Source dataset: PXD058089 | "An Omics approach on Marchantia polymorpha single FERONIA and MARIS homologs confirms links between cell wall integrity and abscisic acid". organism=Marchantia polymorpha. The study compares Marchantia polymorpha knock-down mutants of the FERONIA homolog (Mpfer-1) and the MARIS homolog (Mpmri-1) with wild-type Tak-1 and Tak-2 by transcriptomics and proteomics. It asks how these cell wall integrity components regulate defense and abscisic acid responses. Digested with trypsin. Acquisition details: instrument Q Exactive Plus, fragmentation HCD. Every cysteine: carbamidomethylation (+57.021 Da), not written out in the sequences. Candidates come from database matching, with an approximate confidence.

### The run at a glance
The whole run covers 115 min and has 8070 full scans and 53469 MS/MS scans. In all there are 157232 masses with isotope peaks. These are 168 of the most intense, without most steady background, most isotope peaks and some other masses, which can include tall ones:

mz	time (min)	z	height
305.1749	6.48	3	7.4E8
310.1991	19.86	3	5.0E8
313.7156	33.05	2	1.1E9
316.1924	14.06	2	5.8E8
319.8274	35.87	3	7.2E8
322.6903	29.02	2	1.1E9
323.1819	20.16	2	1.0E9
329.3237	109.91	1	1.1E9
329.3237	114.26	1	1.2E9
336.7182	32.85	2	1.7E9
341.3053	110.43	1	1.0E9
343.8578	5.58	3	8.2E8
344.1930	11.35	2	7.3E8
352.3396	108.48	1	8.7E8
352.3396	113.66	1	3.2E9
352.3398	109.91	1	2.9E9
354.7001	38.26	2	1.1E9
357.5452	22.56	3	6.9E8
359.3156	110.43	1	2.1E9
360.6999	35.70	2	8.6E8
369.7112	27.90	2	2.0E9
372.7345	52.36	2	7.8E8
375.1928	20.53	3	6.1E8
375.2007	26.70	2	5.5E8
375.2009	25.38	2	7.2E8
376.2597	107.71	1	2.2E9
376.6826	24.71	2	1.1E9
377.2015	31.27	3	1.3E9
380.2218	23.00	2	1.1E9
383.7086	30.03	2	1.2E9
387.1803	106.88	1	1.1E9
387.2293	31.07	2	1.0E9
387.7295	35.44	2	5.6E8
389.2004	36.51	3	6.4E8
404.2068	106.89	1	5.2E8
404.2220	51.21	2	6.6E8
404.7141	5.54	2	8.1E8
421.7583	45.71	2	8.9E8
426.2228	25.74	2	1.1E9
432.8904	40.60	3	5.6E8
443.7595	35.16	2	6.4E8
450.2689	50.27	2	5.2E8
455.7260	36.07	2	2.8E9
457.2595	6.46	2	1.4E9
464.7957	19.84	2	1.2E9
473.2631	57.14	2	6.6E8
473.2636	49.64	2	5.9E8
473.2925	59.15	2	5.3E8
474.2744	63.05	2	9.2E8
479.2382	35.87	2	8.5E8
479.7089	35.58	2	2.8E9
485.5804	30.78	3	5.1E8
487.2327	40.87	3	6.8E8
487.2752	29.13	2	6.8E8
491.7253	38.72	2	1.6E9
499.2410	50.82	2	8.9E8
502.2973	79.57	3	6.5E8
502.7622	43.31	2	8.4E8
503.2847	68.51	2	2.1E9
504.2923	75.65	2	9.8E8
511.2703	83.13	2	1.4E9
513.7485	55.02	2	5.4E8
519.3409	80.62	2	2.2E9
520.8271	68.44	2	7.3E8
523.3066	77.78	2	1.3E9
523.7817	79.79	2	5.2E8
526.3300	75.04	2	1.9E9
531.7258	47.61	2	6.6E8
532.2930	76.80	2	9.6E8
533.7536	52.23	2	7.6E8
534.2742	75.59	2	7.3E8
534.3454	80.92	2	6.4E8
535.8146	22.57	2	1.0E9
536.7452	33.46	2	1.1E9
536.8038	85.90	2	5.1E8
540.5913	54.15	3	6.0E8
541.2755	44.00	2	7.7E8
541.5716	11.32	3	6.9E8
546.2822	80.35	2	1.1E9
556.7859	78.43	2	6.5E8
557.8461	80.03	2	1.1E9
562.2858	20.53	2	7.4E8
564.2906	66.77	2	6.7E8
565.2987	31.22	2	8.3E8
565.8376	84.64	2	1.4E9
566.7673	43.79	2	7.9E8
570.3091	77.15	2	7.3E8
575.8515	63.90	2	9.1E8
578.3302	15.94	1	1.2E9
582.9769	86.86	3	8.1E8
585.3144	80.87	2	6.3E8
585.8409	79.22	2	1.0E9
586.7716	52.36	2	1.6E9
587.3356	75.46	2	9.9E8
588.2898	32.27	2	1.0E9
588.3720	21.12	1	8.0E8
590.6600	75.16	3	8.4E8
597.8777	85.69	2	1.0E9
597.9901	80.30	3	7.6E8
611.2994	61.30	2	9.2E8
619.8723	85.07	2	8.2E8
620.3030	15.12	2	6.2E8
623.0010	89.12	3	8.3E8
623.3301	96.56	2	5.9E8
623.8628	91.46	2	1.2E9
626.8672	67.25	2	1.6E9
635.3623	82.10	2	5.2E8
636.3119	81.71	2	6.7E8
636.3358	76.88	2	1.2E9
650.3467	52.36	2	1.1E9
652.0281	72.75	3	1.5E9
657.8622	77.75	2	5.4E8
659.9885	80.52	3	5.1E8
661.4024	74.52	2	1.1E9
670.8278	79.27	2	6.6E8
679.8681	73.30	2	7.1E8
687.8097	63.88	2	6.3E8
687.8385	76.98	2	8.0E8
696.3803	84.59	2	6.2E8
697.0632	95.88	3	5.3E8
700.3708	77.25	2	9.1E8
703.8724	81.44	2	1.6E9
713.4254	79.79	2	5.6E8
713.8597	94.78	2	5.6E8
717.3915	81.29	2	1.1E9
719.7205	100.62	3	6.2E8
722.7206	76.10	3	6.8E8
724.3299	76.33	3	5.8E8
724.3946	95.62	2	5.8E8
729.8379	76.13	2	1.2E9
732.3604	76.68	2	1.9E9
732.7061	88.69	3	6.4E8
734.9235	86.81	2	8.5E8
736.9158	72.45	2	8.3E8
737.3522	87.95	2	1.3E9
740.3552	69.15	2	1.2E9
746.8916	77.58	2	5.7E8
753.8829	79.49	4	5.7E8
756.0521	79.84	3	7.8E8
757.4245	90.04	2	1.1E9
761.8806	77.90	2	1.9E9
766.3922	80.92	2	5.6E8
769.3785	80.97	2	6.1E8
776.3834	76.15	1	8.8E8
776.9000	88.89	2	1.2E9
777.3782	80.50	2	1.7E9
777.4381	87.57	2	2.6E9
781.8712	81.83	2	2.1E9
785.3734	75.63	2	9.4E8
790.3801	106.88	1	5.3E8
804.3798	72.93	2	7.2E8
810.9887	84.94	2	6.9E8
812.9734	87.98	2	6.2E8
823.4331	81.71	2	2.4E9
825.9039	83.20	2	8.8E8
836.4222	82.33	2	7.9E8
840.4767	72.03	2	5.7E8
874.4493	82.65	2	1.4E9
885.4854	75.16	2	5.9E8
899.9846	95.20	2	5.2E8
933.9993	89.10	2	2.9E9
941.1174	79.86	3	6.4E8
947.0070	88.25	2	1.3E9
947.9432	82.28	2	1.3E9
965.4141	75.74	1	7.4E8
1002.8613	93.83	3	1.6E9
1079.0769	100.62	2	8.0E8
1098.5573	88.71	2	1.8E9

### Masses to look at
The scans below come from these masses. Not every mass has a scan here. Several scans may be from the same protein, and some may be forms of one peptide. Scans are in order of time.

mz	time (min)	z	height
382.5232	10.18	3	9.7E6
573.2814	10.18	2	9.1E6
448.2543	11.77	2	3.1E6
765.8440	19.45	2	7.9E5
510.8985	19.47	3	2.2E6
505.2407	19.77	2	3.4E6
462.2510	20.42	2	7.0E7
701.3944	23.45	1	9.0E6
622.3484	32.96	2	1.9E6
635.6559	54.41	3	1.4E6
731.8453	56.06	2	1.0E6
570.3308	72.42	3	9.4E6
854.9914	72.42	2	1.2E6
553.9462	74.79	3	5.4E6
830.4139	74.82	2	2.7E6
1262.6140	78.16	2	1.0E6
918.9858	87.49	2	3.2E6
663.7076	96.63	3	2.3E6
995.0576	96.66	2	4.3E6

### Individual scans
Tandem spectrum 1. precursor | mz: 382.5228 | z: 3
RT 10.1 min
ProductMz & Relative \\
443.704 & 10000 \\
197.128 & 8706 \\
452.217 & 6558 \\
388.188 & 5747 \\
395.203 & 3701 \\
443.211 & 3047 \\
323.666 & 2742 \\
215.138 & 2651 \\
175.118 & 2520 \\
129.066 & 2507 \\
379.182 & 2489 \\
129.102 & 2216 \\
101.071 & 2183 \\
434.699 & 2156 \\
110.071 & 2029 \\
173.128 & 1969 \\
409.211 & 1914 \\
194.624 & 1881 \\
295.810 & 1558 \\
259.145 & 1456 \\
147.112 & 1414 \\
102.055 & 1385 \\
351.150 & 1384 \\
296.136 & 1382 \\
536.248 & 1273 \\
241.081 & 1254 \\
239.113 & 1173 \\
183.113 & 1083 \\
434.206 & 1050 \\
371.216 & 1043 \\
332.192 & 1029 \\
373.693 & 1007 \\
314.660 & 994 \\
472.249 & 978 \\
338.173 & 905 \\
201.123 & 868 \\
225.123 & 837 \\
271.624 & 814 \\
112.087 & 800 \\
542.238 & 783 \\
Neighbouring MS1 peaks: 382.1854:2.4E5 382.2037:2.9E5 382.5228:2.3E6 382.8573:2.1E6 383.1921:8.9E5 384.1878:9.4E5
Likeliest peptide: EIQEEEGRR
Probability correct: 0.99
Protein: GYF domain-containing protein (MARPO_0013s0059, A0A2R6XI92)
Ion assignments: [(175.118, "y1"), (194.624, "y3²⁺"), (259.145, "y4²⁺"), (323.666, "y5²⁺"), (388.188, "y6²⁺"), (452.217, "y7²⁺"), (371.216, "y3-NH3"), (314.660, "y5-H2O²⁺"), (379.182, "y6-H2O²⁺"), (443.211, "y7-H2O²⁺"), (443.704, "y7-NH3²⁺"), (225.123, "b2-H2O"), (102.055, "a1"), (215.138, "a2"), (101.071, "immonium Q"), (112.087, "immonium R-NH3")]

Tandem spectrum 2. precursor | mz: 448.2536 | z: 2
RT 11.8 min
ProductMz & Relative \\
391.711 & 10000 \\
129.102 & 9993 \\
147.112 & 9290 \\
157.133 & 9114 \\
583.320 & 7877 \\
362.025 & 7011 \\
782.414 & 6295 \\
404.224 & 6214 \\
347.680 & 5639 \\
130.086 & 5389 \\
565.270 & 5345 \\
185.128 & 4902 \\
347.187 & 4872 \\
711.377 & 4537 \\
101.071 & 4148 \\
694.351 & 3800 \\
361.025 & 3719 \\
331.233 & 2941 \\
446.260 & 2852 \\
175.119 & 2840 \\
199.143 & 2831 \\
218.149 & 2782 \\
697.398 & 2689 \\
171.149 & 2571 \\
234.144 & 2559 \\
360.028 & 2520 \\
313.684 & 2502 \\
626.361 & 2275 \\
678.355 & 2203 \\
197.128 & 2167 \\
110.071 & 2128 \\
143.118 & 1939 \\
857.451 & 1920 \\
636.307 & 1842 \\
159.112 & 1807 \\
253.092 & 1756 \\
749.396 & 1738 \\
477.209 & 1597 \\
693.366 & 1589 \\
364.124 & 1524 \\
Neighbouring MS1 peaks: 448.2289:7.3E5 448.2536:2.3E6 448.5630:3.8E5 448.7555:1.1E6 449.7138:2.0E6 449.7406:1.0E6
Likeliest peptide: LAQHDLAK
Probability correct: 0.99
Protein: GYF domain-containing protein (MARPO_0013s0059, A0A2R6XI92)
Ion assignments: [(147.112, "y1"), (218.149, "y2"), (331.233, "y3"), (446.260, "y4"), (583.320, "y5"), (711.377, "y6"), (782.414, "y7"), (391.711, "y7²⁺"), (185.128, "b2"), (565.270, "b5"), (678.355, "b6"), (749.396, "b7"), (129.102, "y1-H2O"), (130.086, "y1-NH3"), (693.366, "y6-H2O"), (694.351, "y6-NH3"), (347.187, "y6-H2O²⁺"), (347.680, "y6-NH3²⁺"), (157.133, "a2"), (253.092, "int. HD"), (101.071, "immonium Q"), (110.071, "immonium H")]

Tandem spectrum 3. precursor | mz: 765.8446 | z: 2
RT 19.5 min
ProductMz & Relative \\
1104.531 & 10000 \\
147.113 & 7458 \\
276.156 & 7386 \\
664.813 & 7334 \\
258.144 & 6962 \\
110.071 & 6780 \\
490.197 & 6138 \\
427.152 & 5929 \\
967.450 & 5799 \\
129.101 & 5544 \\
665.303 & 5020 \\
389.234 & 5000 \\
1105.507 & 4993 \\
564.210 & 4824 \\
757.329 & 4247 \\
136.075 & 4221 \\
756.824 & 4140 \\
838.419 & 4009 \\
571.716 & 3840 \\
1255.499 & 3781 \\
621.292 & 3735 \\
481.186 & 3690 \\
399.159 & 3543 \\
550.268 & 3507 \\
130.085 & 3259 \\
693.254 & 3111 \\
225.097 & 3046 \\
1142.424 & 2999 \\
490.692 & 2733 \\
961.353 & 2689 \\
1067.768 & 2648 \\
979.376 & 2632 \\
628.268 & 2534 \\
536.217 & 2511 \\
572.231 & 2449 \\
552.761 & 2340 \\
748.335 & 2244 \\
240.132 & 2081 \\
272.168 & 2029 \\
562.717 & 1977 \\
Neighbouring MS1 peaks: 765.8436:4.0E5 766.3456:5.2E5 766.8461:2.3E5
Likeliest peptide: SDSHHEANTYLEK
Probability correct: 0.99
Protein: GYF domain-containing protein (MARPO_0013s0059, A0A2R6XI92)
Ion assignments: [(147.113, "y1"), (276.156, "y2"), (389.234, "y3"), (838.419, "y7"), (967.450, "y8"), (1104.531, "y9"), (552.761, "y9²⁺"), (621.292, "y10²⁺"), (664.813, "y11²⁺"), (427.152, "b4"), (564.210, "b5"), (693.254, "b6"), (979.376, "b9"), (490.197, "b9²⁺"), (1142.424, "b10"), (571.716, "b10²⁺"), (1255.499, "b11"), (628.268, "b11²⁺"), (129.101, "y1-H2O"), (130.085, "y1-NH3"), (258.144, "y2-H2O"), (961.353, "b9-H2O"), (481.186, "b9-H2O²⁺"), (562.717, "b10-H2O²⁺"), (399.159, "a4"), (536.217, "a5"), (756.824, "prec-H2O²⁺"), (757.329, "prec-NH3²⁺"), (225.097, "int. SH"), (110.071, "immonium H"), (136.075, "immonium Y")]

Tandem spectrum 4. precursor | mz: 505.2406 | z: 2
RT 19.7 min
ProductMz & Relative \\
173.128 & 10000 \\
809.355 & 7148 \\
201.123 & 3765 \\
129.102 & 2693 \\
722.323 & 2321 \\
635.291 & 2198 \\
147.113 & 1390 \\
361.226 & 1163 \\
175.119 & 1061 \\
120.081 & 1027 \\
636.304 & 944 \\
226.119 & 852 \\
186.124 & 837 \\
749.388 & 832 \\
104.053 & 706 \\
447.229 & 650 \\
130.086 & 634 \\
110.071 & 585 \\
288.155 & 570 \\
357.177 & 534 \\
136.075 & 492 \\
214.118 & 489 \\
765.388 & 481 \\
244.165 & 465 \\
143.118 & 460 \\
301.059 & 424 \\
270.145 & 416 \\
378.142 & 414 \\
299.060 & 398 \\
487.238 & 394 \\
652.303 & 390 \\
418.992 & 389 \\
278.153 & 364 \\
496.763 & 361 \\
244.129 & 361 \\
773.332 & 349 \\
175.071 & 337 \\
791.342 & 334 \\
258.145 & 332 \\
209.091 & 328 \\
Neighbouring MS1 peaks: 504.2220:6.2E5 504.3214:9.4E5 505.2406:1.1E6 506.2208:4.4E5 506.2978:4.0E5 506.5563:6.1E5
Likeliest peptide: SLSSMGGSQR
Probability correct: 0.99
Protein: GYF domain-containing protein (MARPO_0013s0059, A0A2R6XI92)
Ion assignments: [(175.119, "y1"), (447.229, "y4"), (635.291, "y6"), (722.323, "y7"), (809.355, "y8"), (201.123, "b2"), (288.155, "b3"), (791.342, "y8-H2O"), (270.145, "b3-H2O"), (357.177, "b4-H2O"), (173.128, "a2"), (175.071, "int. SS"), (104.053, "immonium M")]

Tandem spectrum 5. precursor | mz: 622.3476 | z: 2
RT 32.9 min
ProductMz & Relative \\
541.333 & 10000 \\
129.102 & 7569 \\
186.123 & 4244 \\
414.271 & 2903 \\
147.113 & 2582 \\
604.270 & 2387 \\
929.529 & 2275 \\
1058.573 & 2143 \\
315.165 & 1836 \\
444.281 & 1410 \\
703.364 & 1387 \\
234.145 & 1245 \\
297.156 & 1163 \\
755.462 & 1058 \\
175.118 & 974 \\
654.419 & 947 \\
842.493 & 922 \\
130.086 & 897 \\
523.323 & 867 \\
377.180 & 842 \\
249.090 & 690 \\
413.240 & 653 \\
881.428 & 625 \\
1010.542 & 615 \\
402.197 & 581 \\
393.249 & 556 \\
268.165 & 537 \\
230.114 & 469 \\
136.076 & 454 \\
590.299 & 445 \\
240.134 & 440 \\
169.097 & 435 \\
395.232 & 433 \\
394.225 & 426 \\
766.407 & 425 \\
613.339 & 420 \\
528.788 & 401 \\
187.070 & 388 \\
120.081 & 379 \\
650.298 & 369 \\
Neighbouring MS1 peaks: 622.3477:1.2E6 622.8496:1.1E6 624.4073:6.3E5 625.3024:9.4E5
Likeliest peptide: GKESSTLPPLSK
Probability correct: 0.99
Protein: GYF domain-containing protein (MARPO_0013s0059, A0A2R6XI92)
Ion assignments: [(147.113, "y1"), (234.145, "y2"), (444.281, "y4"), (541.333, "y5"), (654.419, "y6"), (755.462, "y7"), (842.493, "y8"), (929.529, "y9"), (1058.573, "y10"), (186.123, "b2"), (315.165, "b3"), (402.197, "b4"), (703.364, "b7"), (1010.542, "b10"), (129.102, "y1-H2O"), (130.086, "y1-NH3"), (523.323, "y5-H2O"), (413.240, "y8-NH3²⁺"), (169.097, "b2-NH3"), (297.156, "b3-H2O"), (613.339, "prec-H2O²⁺")]

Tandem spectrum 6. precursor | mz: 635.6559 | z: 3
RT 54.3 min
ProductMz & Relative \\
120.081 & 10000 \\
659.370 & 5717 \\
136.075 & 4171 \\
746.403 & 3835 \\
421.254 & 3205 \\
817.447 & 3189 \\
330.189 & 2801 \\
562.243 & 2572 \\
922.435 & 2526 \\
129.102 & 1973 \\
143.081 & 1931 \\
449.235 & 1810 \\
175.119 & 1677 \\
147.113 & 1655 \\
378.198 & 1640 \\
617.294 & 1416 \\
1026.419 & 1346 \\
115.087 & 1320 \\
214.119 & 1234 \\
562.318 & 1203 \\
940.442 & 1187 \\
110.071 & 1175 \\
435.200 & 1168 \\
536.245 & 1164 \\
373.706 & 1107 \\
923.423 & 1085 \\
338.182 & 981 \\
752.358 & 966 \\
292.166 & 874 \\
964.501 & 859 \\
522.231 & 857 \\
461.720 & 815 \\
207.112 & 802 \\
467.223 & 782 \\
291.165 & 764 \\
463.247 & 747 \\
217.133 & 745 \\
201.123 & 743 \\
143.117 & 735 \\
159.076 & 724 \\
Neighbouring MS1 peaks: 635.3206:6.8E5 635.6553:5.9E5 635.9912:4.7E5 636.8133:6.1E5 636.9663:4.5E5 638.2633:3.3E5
Likeliest peptide: AAALGHSGSSTFASPLASSGK isolated at M+1
Probability correct: 0.99
Protein: GYF domain-containing protein (MARPO_0013s0059, A0A2R6XI92)
Ion assignments: [(147.113, "y1"), (291.165, "y3"), (378.198, "y4"), (449.235, "y5"), (562.318, "y6"), (659.370, "y7"), (330.189, "y7²⁺"), (746.403, "y8"), (373.706, "y8²⁺"), (817.447, "y9"), (964.501, "y10"), (143.081, "b2"), (214.119, "b3"), (940.442, "b11"), (129.102, "y1-H2O"), (922.435, "b11-H2O"), (461.720, "b11-H2O²⁺"), (115.087, "a2"), (159.076, "int. AS"), (110.071, "immonium H"), (120.081, "immonium F")]

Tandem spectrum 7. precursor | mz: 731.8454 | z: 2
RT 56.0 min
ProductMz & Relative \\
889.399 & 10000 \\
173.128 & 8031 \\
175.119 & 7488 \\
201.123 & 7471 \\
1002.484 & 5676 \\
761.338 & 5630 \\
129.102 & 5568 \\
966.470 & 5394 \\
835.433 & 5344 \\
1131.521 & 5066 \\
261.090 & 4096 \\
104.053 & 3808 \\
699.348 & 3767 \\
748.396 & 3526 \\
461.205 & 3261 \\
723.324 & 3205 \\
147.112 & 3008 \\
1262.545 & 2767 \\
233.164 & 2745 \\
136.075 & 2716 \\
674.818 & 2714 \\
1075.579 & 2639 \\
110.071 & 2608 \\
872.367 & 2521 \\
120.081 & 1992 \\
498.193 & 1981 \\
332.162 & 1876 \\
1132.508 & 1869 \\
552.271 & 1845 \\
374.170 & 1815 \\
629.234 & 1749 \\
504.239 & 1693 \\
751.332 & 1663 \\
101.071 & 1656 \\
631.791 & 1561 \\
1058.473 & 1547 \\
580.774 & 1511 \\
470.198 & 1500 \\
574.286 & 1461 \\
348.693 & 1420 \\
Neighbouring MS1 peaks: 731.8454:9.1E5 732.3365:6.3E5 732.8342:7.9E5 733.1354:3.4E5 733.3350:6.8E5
Likeliest peptide: SLMEIQQEEAER
Probability correct: 0.99
Protein: GYF domain-containing protein (MARPO_0013s0059, A0A2R6XI92)
Ion assignments: [(175.119, "y1"), (504.239, "y4"), (761.338, "y6"), (889.399, "y7"), (1002.484, "y8"), (1131.521, "y9"), (631.791, "y10²⁺"), (201.123, "b2"), (332.162, "b3"), (461.205, "b4"), (574.286, "b5"), (872.367, "y7-NH3"), (173.128, "a2"), (723.324, "prec-NH3²⁺"), (261.090, "int. ME"), (374.170, "int. LME"), (101.071, "immonium Q"), (104.053, "immonium M")]
Apparently also in the isolation window: DTSGHMSPIEFSR/2 at m/z 732.33, with b5 498.193, b6 629.234, y6 748.396, y7 835.433, y8 966.470

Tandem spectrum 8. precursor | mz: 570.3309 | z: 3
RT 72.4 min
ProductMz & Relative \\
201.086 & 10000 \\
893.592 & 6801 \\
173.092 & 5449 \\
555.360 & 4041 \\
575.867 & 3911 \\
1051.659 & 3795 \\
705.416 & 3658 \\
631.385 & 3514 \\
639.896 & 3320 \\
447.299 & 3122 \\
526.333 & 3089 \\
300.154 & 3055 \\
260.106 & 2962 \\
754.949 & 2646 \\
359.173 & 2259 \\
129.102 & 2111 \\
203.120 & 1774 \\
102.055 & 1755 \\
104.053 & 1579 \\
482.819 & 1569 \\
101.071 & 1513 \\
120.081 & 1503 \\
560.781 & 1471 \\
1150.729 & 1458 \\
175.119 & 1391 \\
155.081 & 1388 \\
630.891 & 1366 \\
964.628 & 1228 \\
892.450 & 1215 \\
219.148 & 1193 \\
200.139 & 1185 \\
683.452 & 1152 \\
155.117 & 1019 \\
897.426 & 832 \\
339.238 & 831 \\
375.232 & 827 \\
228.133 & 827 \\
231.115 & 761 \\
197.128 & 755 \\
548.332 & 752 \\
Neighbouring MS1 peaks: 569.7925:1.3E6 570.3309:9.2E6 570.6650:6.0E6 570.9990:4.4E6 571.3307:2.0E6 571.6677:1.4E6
Likeliest peptide: AEVMQVSAPIKPIVAR
Probability correct: 0.99
Protein: GYF domain-containing protein (MARPO_0013s0059, A0A2R6XI92)
Ion assignments: [(175.119, "y1"), (555.360, "y5"), (683.452, "y6"), (893.592, "y8"), (447.299, "y8²⁺"), (964.628, "y9"), (482.819, "y9²⁺"), (1051.659, "y10"), (526.333, "y10²⁺"), (1150.729, "y11"), (575.867, "y11²⁺"), (639.896, "y12²⁺"), (705.416, "y13²⁺"), (754.949, "y14²⁺"), (201.086, "b2"), (300.154, "b3"), (630.891, "y12-H2O²⁺"), (631.385, "y12-NH3²⁺"), (173.092, "a2"), (200.139, "int. QV-CO"), (203.120, "int. VM-CO"), (228.133, "int. QV"), (231.115, "int. VM"), (260.106, "int. MQ"), (339.238, "int. PIK"), (359.173, "int. VMQ"), (101.071, "immonium Q"), (102.055, "immonium E"), (104.053, "immonium M")]

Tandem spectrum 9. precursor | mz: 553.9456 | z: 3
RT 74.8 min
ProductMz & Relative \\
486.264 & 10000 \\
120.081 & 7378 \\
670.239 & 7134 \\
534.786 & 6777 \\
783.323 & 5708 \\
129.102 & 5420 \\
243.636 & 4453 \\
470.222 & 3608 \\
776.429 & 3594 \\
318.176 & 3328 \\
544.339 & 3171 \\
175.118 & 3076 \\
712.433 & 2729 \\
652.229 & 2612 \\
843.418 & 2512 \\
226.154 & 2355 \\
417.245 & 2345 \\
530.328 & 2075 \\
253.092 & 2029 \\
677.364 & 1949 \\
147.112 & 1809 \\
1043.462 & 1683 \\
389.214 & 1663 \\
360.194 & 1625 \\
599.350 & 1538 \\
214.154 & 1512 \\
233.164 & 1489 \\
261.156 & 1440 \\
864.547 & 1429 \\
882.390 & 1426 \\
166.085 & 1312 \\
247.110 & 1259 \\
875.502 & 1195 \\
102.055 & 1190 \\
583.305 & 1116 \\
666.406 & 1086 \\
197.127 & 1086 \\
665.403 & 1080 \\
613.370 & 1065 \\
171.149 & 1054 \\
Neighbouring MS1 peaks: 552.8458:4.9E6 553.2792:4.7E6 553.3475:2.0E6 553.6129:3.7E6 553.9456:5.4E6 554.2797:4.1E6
Likeliest peptide: ESFLDPKEDIPVDR
Probability correct: 0.90
Protein: GYF domain-containing protein (MARPO_0013s0059, A0A2R6XI92)
Ion assignments: [(175.118, "y1"), (389.214, "y3"), (486.264, "y4"), (243.636, "y4²⁺"), (599.350, "y5"), (843.418, "y7"), (534.786, "y9²⁺"), (1043.462, "b9-H2O"), (102.055, "a1"), (470.222, "int. DPKE"), (583.305, "int. PKEDI"), (120.081, "immonium F")]

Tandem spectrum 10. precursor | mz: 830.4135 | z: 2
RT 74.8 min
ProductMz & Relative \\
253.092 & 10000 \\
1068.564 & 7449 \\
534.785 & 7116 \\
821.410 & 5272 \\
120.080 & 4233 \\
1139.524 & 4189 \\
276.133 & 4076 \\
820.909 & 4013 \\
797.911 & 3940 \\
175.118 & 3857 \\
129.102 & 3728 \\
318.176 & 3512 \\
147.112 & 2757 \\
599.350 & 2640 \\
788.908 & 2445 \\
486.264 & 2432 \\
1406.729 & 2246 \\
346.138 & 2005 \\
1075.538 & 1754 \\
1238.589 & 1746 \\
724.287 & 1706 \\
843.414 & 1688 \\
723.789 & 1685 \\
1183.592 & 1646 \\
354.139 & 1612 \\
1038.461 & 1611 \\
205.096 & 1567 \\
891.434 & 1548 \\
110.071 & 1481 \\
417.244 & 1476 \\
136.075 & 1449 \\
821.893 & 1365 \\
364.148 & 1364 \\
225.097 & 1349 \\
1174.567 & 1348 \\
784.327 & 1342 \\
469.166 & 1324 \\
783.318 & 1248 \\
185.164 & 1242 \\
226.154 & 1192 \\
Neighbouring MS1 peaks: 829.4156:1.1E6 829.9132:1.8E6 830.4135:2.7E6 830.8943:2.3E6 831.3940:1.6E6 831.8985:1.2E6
The same neutral mass as scan 9, at another charge and at about the same time. Shared peaks include that scan's y1, y4, y5, y7 and y9²⁺.
Likeliest peptide: ESFLDPKEDIPVDR
Probability correct: 0.99
Protein: GYF domain-containing protein (MARPO_0013s0059, A0A2R6XI92)
Ion assignments: [(175.118, "y1"), (486.264, "y4"), (599.350, "y5"), (843.414, "y7"), (1068.564, "y9"), (534.785, "y9²⁺"), (1183.592, "y10"), (364.148, "b3"), (1174.567, "b10"), (346.138, "b3-H2O"), (821.410, "prec-H2O²⁺"), (821.893, "prec-NH3²⁺"), (120.080, "immonium F")]
Apparently also in the isolation window: GFAFVTM(+15.99)STVEEAQK/2 at m/z 830.90, with y1 147.112, b2 205.096, b3 276.133, y8 891.434, y10 1139.524, y11 1238.589

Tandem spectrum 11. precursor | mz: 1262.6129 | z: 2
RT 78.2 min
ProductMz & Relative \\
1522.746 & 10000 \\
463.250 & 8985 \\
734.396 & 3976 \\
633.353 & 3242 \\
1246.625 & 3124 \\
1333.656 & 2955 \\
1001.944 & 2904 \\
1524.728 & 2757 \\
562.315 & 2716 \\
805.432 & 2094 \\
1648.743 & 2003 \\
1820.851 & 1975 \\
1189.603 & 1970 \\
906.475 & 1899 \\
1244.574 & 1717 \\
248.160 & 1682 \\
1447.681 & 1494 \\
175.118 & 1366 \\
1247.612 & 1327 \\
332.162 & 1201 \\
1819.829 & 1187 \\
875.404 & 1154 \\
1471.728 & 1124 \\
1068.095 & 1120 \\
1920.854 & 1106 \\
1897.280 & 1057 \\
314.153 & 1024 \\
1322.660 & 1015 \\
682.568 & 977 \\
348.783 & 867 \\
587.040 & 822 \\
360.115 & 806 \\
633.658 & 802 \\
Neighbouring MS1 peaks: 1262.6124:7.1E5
Likeliest peptide: LMSLSATGNSNNSGPWTATAVSQTK isolated at M+1
Probability correct: 0.99
Protein: GYF domain-containing protein (MARPO_0013s0059, A0A2R6XI92)
Ion assignments: [(248.160, "y2"), (463.250, "y4"), (562.315, "y5"), (633.353, "y6"), (734.396, "y7"), (805.432, "y8"), (906.475, "y9"), (1189.603, "y11"), (1246.625, "y12"), (1333.656, "y13"), (1447.681, "y14"), (1648.743, "y16"), (1819.829, "y18"), (1920.854, "y19"), (332.162, "b3"), (875.404, "b9"), (314.153, "b3-H2O")]

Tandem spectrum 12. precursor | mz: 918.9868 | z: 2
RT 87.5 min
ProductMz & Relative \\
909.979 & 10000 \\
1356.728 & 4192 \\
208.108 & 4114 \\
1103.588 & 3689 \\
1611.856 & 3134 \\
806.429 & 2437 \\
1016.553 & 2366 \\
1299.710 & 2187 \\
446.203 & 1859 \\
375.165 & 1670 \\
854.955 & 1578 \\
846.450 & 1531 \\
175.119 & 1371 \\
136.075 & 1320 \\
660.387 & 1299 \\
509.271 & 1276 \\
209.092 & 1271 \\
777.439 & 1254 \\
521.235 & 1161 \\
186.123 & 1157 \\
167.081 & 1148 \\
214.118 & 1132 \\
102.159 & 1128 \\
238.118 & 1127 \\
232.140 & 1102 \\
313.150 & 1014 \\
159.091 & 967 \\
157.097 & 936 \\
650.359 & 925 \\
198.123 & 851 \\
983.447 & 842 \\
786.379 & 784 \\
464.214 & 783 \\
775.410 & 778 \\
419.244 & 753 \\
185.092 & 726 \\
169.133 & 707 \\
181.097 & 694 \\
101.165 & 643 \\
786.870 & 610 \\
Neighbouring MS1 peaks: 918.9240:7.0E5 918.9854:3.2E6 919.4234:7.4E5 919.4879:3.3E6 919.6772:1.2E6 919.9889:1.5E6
Likeliest peptide: QPPSAGPVSGLADQLLMR
Probability correct: 0.99
Protein: GYF domain-containing protein (MARPO_0013s0059, A0A2R6XI92)
Ion assignments: [(175.119, "y1"), (419.244, "y3"), (660.387, "y5"), (775.410, "y6"), (846.450, "y7"), (1016.553, "y9"), (1103.588, "y10"), (1299.710, "y12"), (650.359, "y12²⁺"), (1356.728, "y13"), (1611.856, "y16"), (806.429, "y16²⁺"), (854.955, "y17²⁺"), (208.108, "b2-H2O"), (209.092, "b2-NH3"), (464.214, "b5-NH3"), (521.235, "b6-NH3"), (198.123, "a2"), (909.979, "prec-H2O²⁺"), (157.097, "int. PS-CO"), (167.081, "int. PS-H2O"), (185.092, "int. PS"), (313.150, "int. PSAG"), (509.271, "int. PSAGPV")]

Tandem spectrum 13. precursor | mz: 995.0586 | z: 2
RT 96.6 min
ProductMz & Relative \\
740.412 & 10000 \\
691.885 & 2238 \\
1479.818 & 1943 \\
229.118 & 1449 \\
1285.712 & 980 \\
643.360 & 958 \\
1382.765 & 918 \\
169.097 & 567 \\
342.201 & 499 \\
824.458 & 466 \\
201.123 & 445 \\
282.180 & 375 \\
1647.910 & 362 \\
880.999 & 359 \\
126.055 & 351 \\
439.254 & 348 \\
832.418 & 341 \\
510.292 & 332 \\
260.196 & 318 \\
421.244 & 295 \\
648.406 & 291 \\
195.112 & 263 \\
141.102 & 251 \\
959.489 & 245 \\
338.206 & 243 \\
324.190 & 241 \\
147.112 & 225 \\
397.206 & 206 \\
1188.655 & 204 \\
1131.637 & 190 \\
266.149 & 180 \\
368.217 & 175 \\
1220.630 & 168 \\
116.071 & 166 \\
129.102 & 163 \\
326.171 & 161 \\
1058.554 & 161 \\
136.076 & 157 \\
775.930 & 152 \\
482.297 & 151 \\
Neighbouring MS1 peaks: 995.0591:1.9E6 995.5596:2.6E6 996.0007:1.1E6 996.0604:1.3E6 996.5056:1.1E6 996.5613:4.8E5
Likeliest peptide: EVLPAPPPGPSLADFLQLK
Probability correct: 0.99
Protein: GYF domain-containing protein (MARPO_0013s0059, A0A2R6XI92)
Ion assignments: [(147.112, "y1"), (260.196, "y2"), (648.406, "y5"), (1131.637, "y10"), (1188.655, "y11"), (1285.712, "y12"), (643.360, "y12²⁺"), (1382.765, "y13"), (691.885, "y13²⁺"), (1479.818, "y14"), (740.412, "y14²⁺"), (775.930, "y15²⁺"), (1647.910, "y16"), (824.458, "y16²⁺"), (880.999, "y17²⁺"), (229.118, "b2"), (342.201, "b3"), (439.254, "b4"), (510.292, "b5"), (129.102, "y1-H2O"), (324.190, "b3-H2O"), (421.244, "b4-H2O"), (201.123, "a2"), (482.297, "a5"), (141.102, "int. PA-CO"), (169.097, "int. PA"), (195.112, "int. PP"), (266.149, "int. PAP"), (282.180, "int. LPA")]

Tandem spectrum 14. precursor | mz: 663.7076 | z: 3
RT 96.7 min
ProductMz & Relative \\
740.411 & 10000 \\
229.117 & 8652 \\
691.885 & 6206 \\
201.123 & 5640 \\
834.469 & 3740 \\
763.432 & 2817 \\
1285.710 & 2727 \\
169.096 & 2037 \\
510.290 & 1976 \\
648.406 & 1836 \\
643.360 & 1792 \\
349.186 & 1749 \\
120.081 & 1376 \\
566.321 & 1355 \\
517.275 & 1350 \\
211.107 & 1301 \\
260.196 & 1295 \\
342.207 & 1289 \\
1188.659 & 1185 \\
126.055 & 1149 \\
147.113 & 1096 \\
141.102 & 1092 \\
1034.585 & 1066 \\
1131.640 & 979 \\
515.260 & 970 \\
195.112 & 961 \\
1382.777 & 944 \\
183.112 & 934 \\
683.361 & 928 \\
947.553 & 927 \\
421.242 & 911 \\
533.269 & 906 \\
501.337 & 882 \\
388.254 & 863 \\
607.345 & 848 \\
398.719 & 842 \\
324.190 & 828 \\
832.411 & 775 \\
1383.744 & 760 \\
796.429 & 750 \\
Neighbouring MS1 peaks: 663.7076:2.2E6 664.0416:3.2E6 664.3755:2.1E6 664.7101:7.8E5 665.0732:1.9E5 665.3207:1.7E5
The same neutral mass as scan 13, in a different charge state and at about the same time. Recurring here: that scan's y2, y5, y10, y11, y12, y12²⁺, y13²⁺ and y14²⁺.
Likeliest peptide: EVLPAPPPGPSLADFLQLK
Probability correct: 0.99
Protein: GYF domain-containing protein (MARPO_0013s0059, A0A2R6XI92)
Ion assignments: [(147.113, "y1"), (260.196, "y2"), (388.254, "y3"), (501.337, "y4"), (648.406, "y5"), (763.432, "y6"), (834.469, "y7"), (947.553, "y8"), (1034.585, "y9"), (1131.640, "y10"), (566.321, "y10²⁺"), (1188.659, "y11"), (1285.710, "y12"), (643.360, "y12²⁺"), (691.885, "y13²⁺"), (740.411, "y14²⁺"), (229.117, "b2"), (510.290, "b5"), (607.345, "b6"), (211.107, "b2-H2O"), (324.190, "b3-H2O"), (421.242, "b4-H2O"), (201.123, "a2"), (141.102, "int. PA-CO"), (169.096, "int. PA"), (195.112, "int. PP"), (349.186, "int. PPPG"), (517.275, "int. PAPPPG"), (533.269, "int. PPPGPS"), (120.081, "immonium F")]

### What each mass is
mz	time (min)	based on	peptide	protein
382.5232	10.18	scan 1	EIQEEEGRR	GYF domain-containing protein (A0A2R6XI92)
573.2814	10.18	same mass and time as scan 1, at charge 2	EIQEEEGRR	GYF domain-containing protein (A0A2R6XI92)
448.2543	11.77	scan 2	LAQHDLAK	GYF domain-containing protein (A0A2R6XI92)
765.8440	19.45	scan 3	SDSHHEANTYLEK	GYF domain-containing protein (A0A2R6XI92)
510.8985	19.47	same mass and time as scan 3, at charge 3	SDSHHEANTYLEK	GYF domain-containing protein (A0A2R6XI92)
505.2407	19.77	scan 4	SLSSMGGSQR	GYF domain-containing protein (A0A2R6XI92)
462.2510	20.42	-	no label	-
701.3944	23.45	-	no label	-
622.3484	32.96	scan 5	GKESSTLPPLSK	GYF domain-containing protein (A0A2R6XI92)
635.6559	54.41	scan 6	AAALGHSGSSTFASPLASSGK isolated at M+1	GYF domain-containing protein (A0A2R6XI92)
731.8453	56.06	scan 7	SLMEIQQEEAER	GYF domain-containing protein (A0A2R6XI92)
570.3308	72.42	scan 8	AEVMQVSAPIKPIVAR	GYF domain-containing protein (A0A2R6XI92)
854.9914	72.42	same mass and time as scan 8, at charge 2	AEVMQVSAPIKPIVAR	GYF domain-containing protein (A0A2R6XI92)
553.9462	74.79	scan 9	ESFLDPKEDIPVDR	GYF domain-containing protein (A0A2R6XI92)
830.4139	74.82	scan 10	ESFLDPKEDIPVDR	GYF domain-containing protein (A0A2R6XI92)
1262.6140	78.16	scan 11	LMSLSATGNSNNSGPWTATAVSQTK isolated at M+1	GYF domain-containing protein (A0A2R6XI92)
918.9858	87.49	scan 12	QPPSAGPVSGLADQLLMR	GYF domain-containing protein (A0A2R6XI92)
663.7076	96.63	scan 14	EVLPAPPPGPSLADFLQLK	GYF domain-containing protein (A0A2R6XI92)
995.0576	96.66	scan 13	EVLPAPPPGPSLADFLQLK	GYF domain-containing protein (A0A2R6XI92)

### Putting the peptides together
- Scans 1, 2, 3, 4, 5, 6, 7, 8, 9, 10, 11, 12, 13 and 14: 12 peptides of GYF domain-containing protein (MARPO_0013s0059, A0A2R6XI92). These scans cover residues 866-879, 1148-1165, 1336-1345, 1447-1471, 1562-1573, 1588-1612, 1616-1645, 1762-1788 and 1832-1847 of its 2195 residues.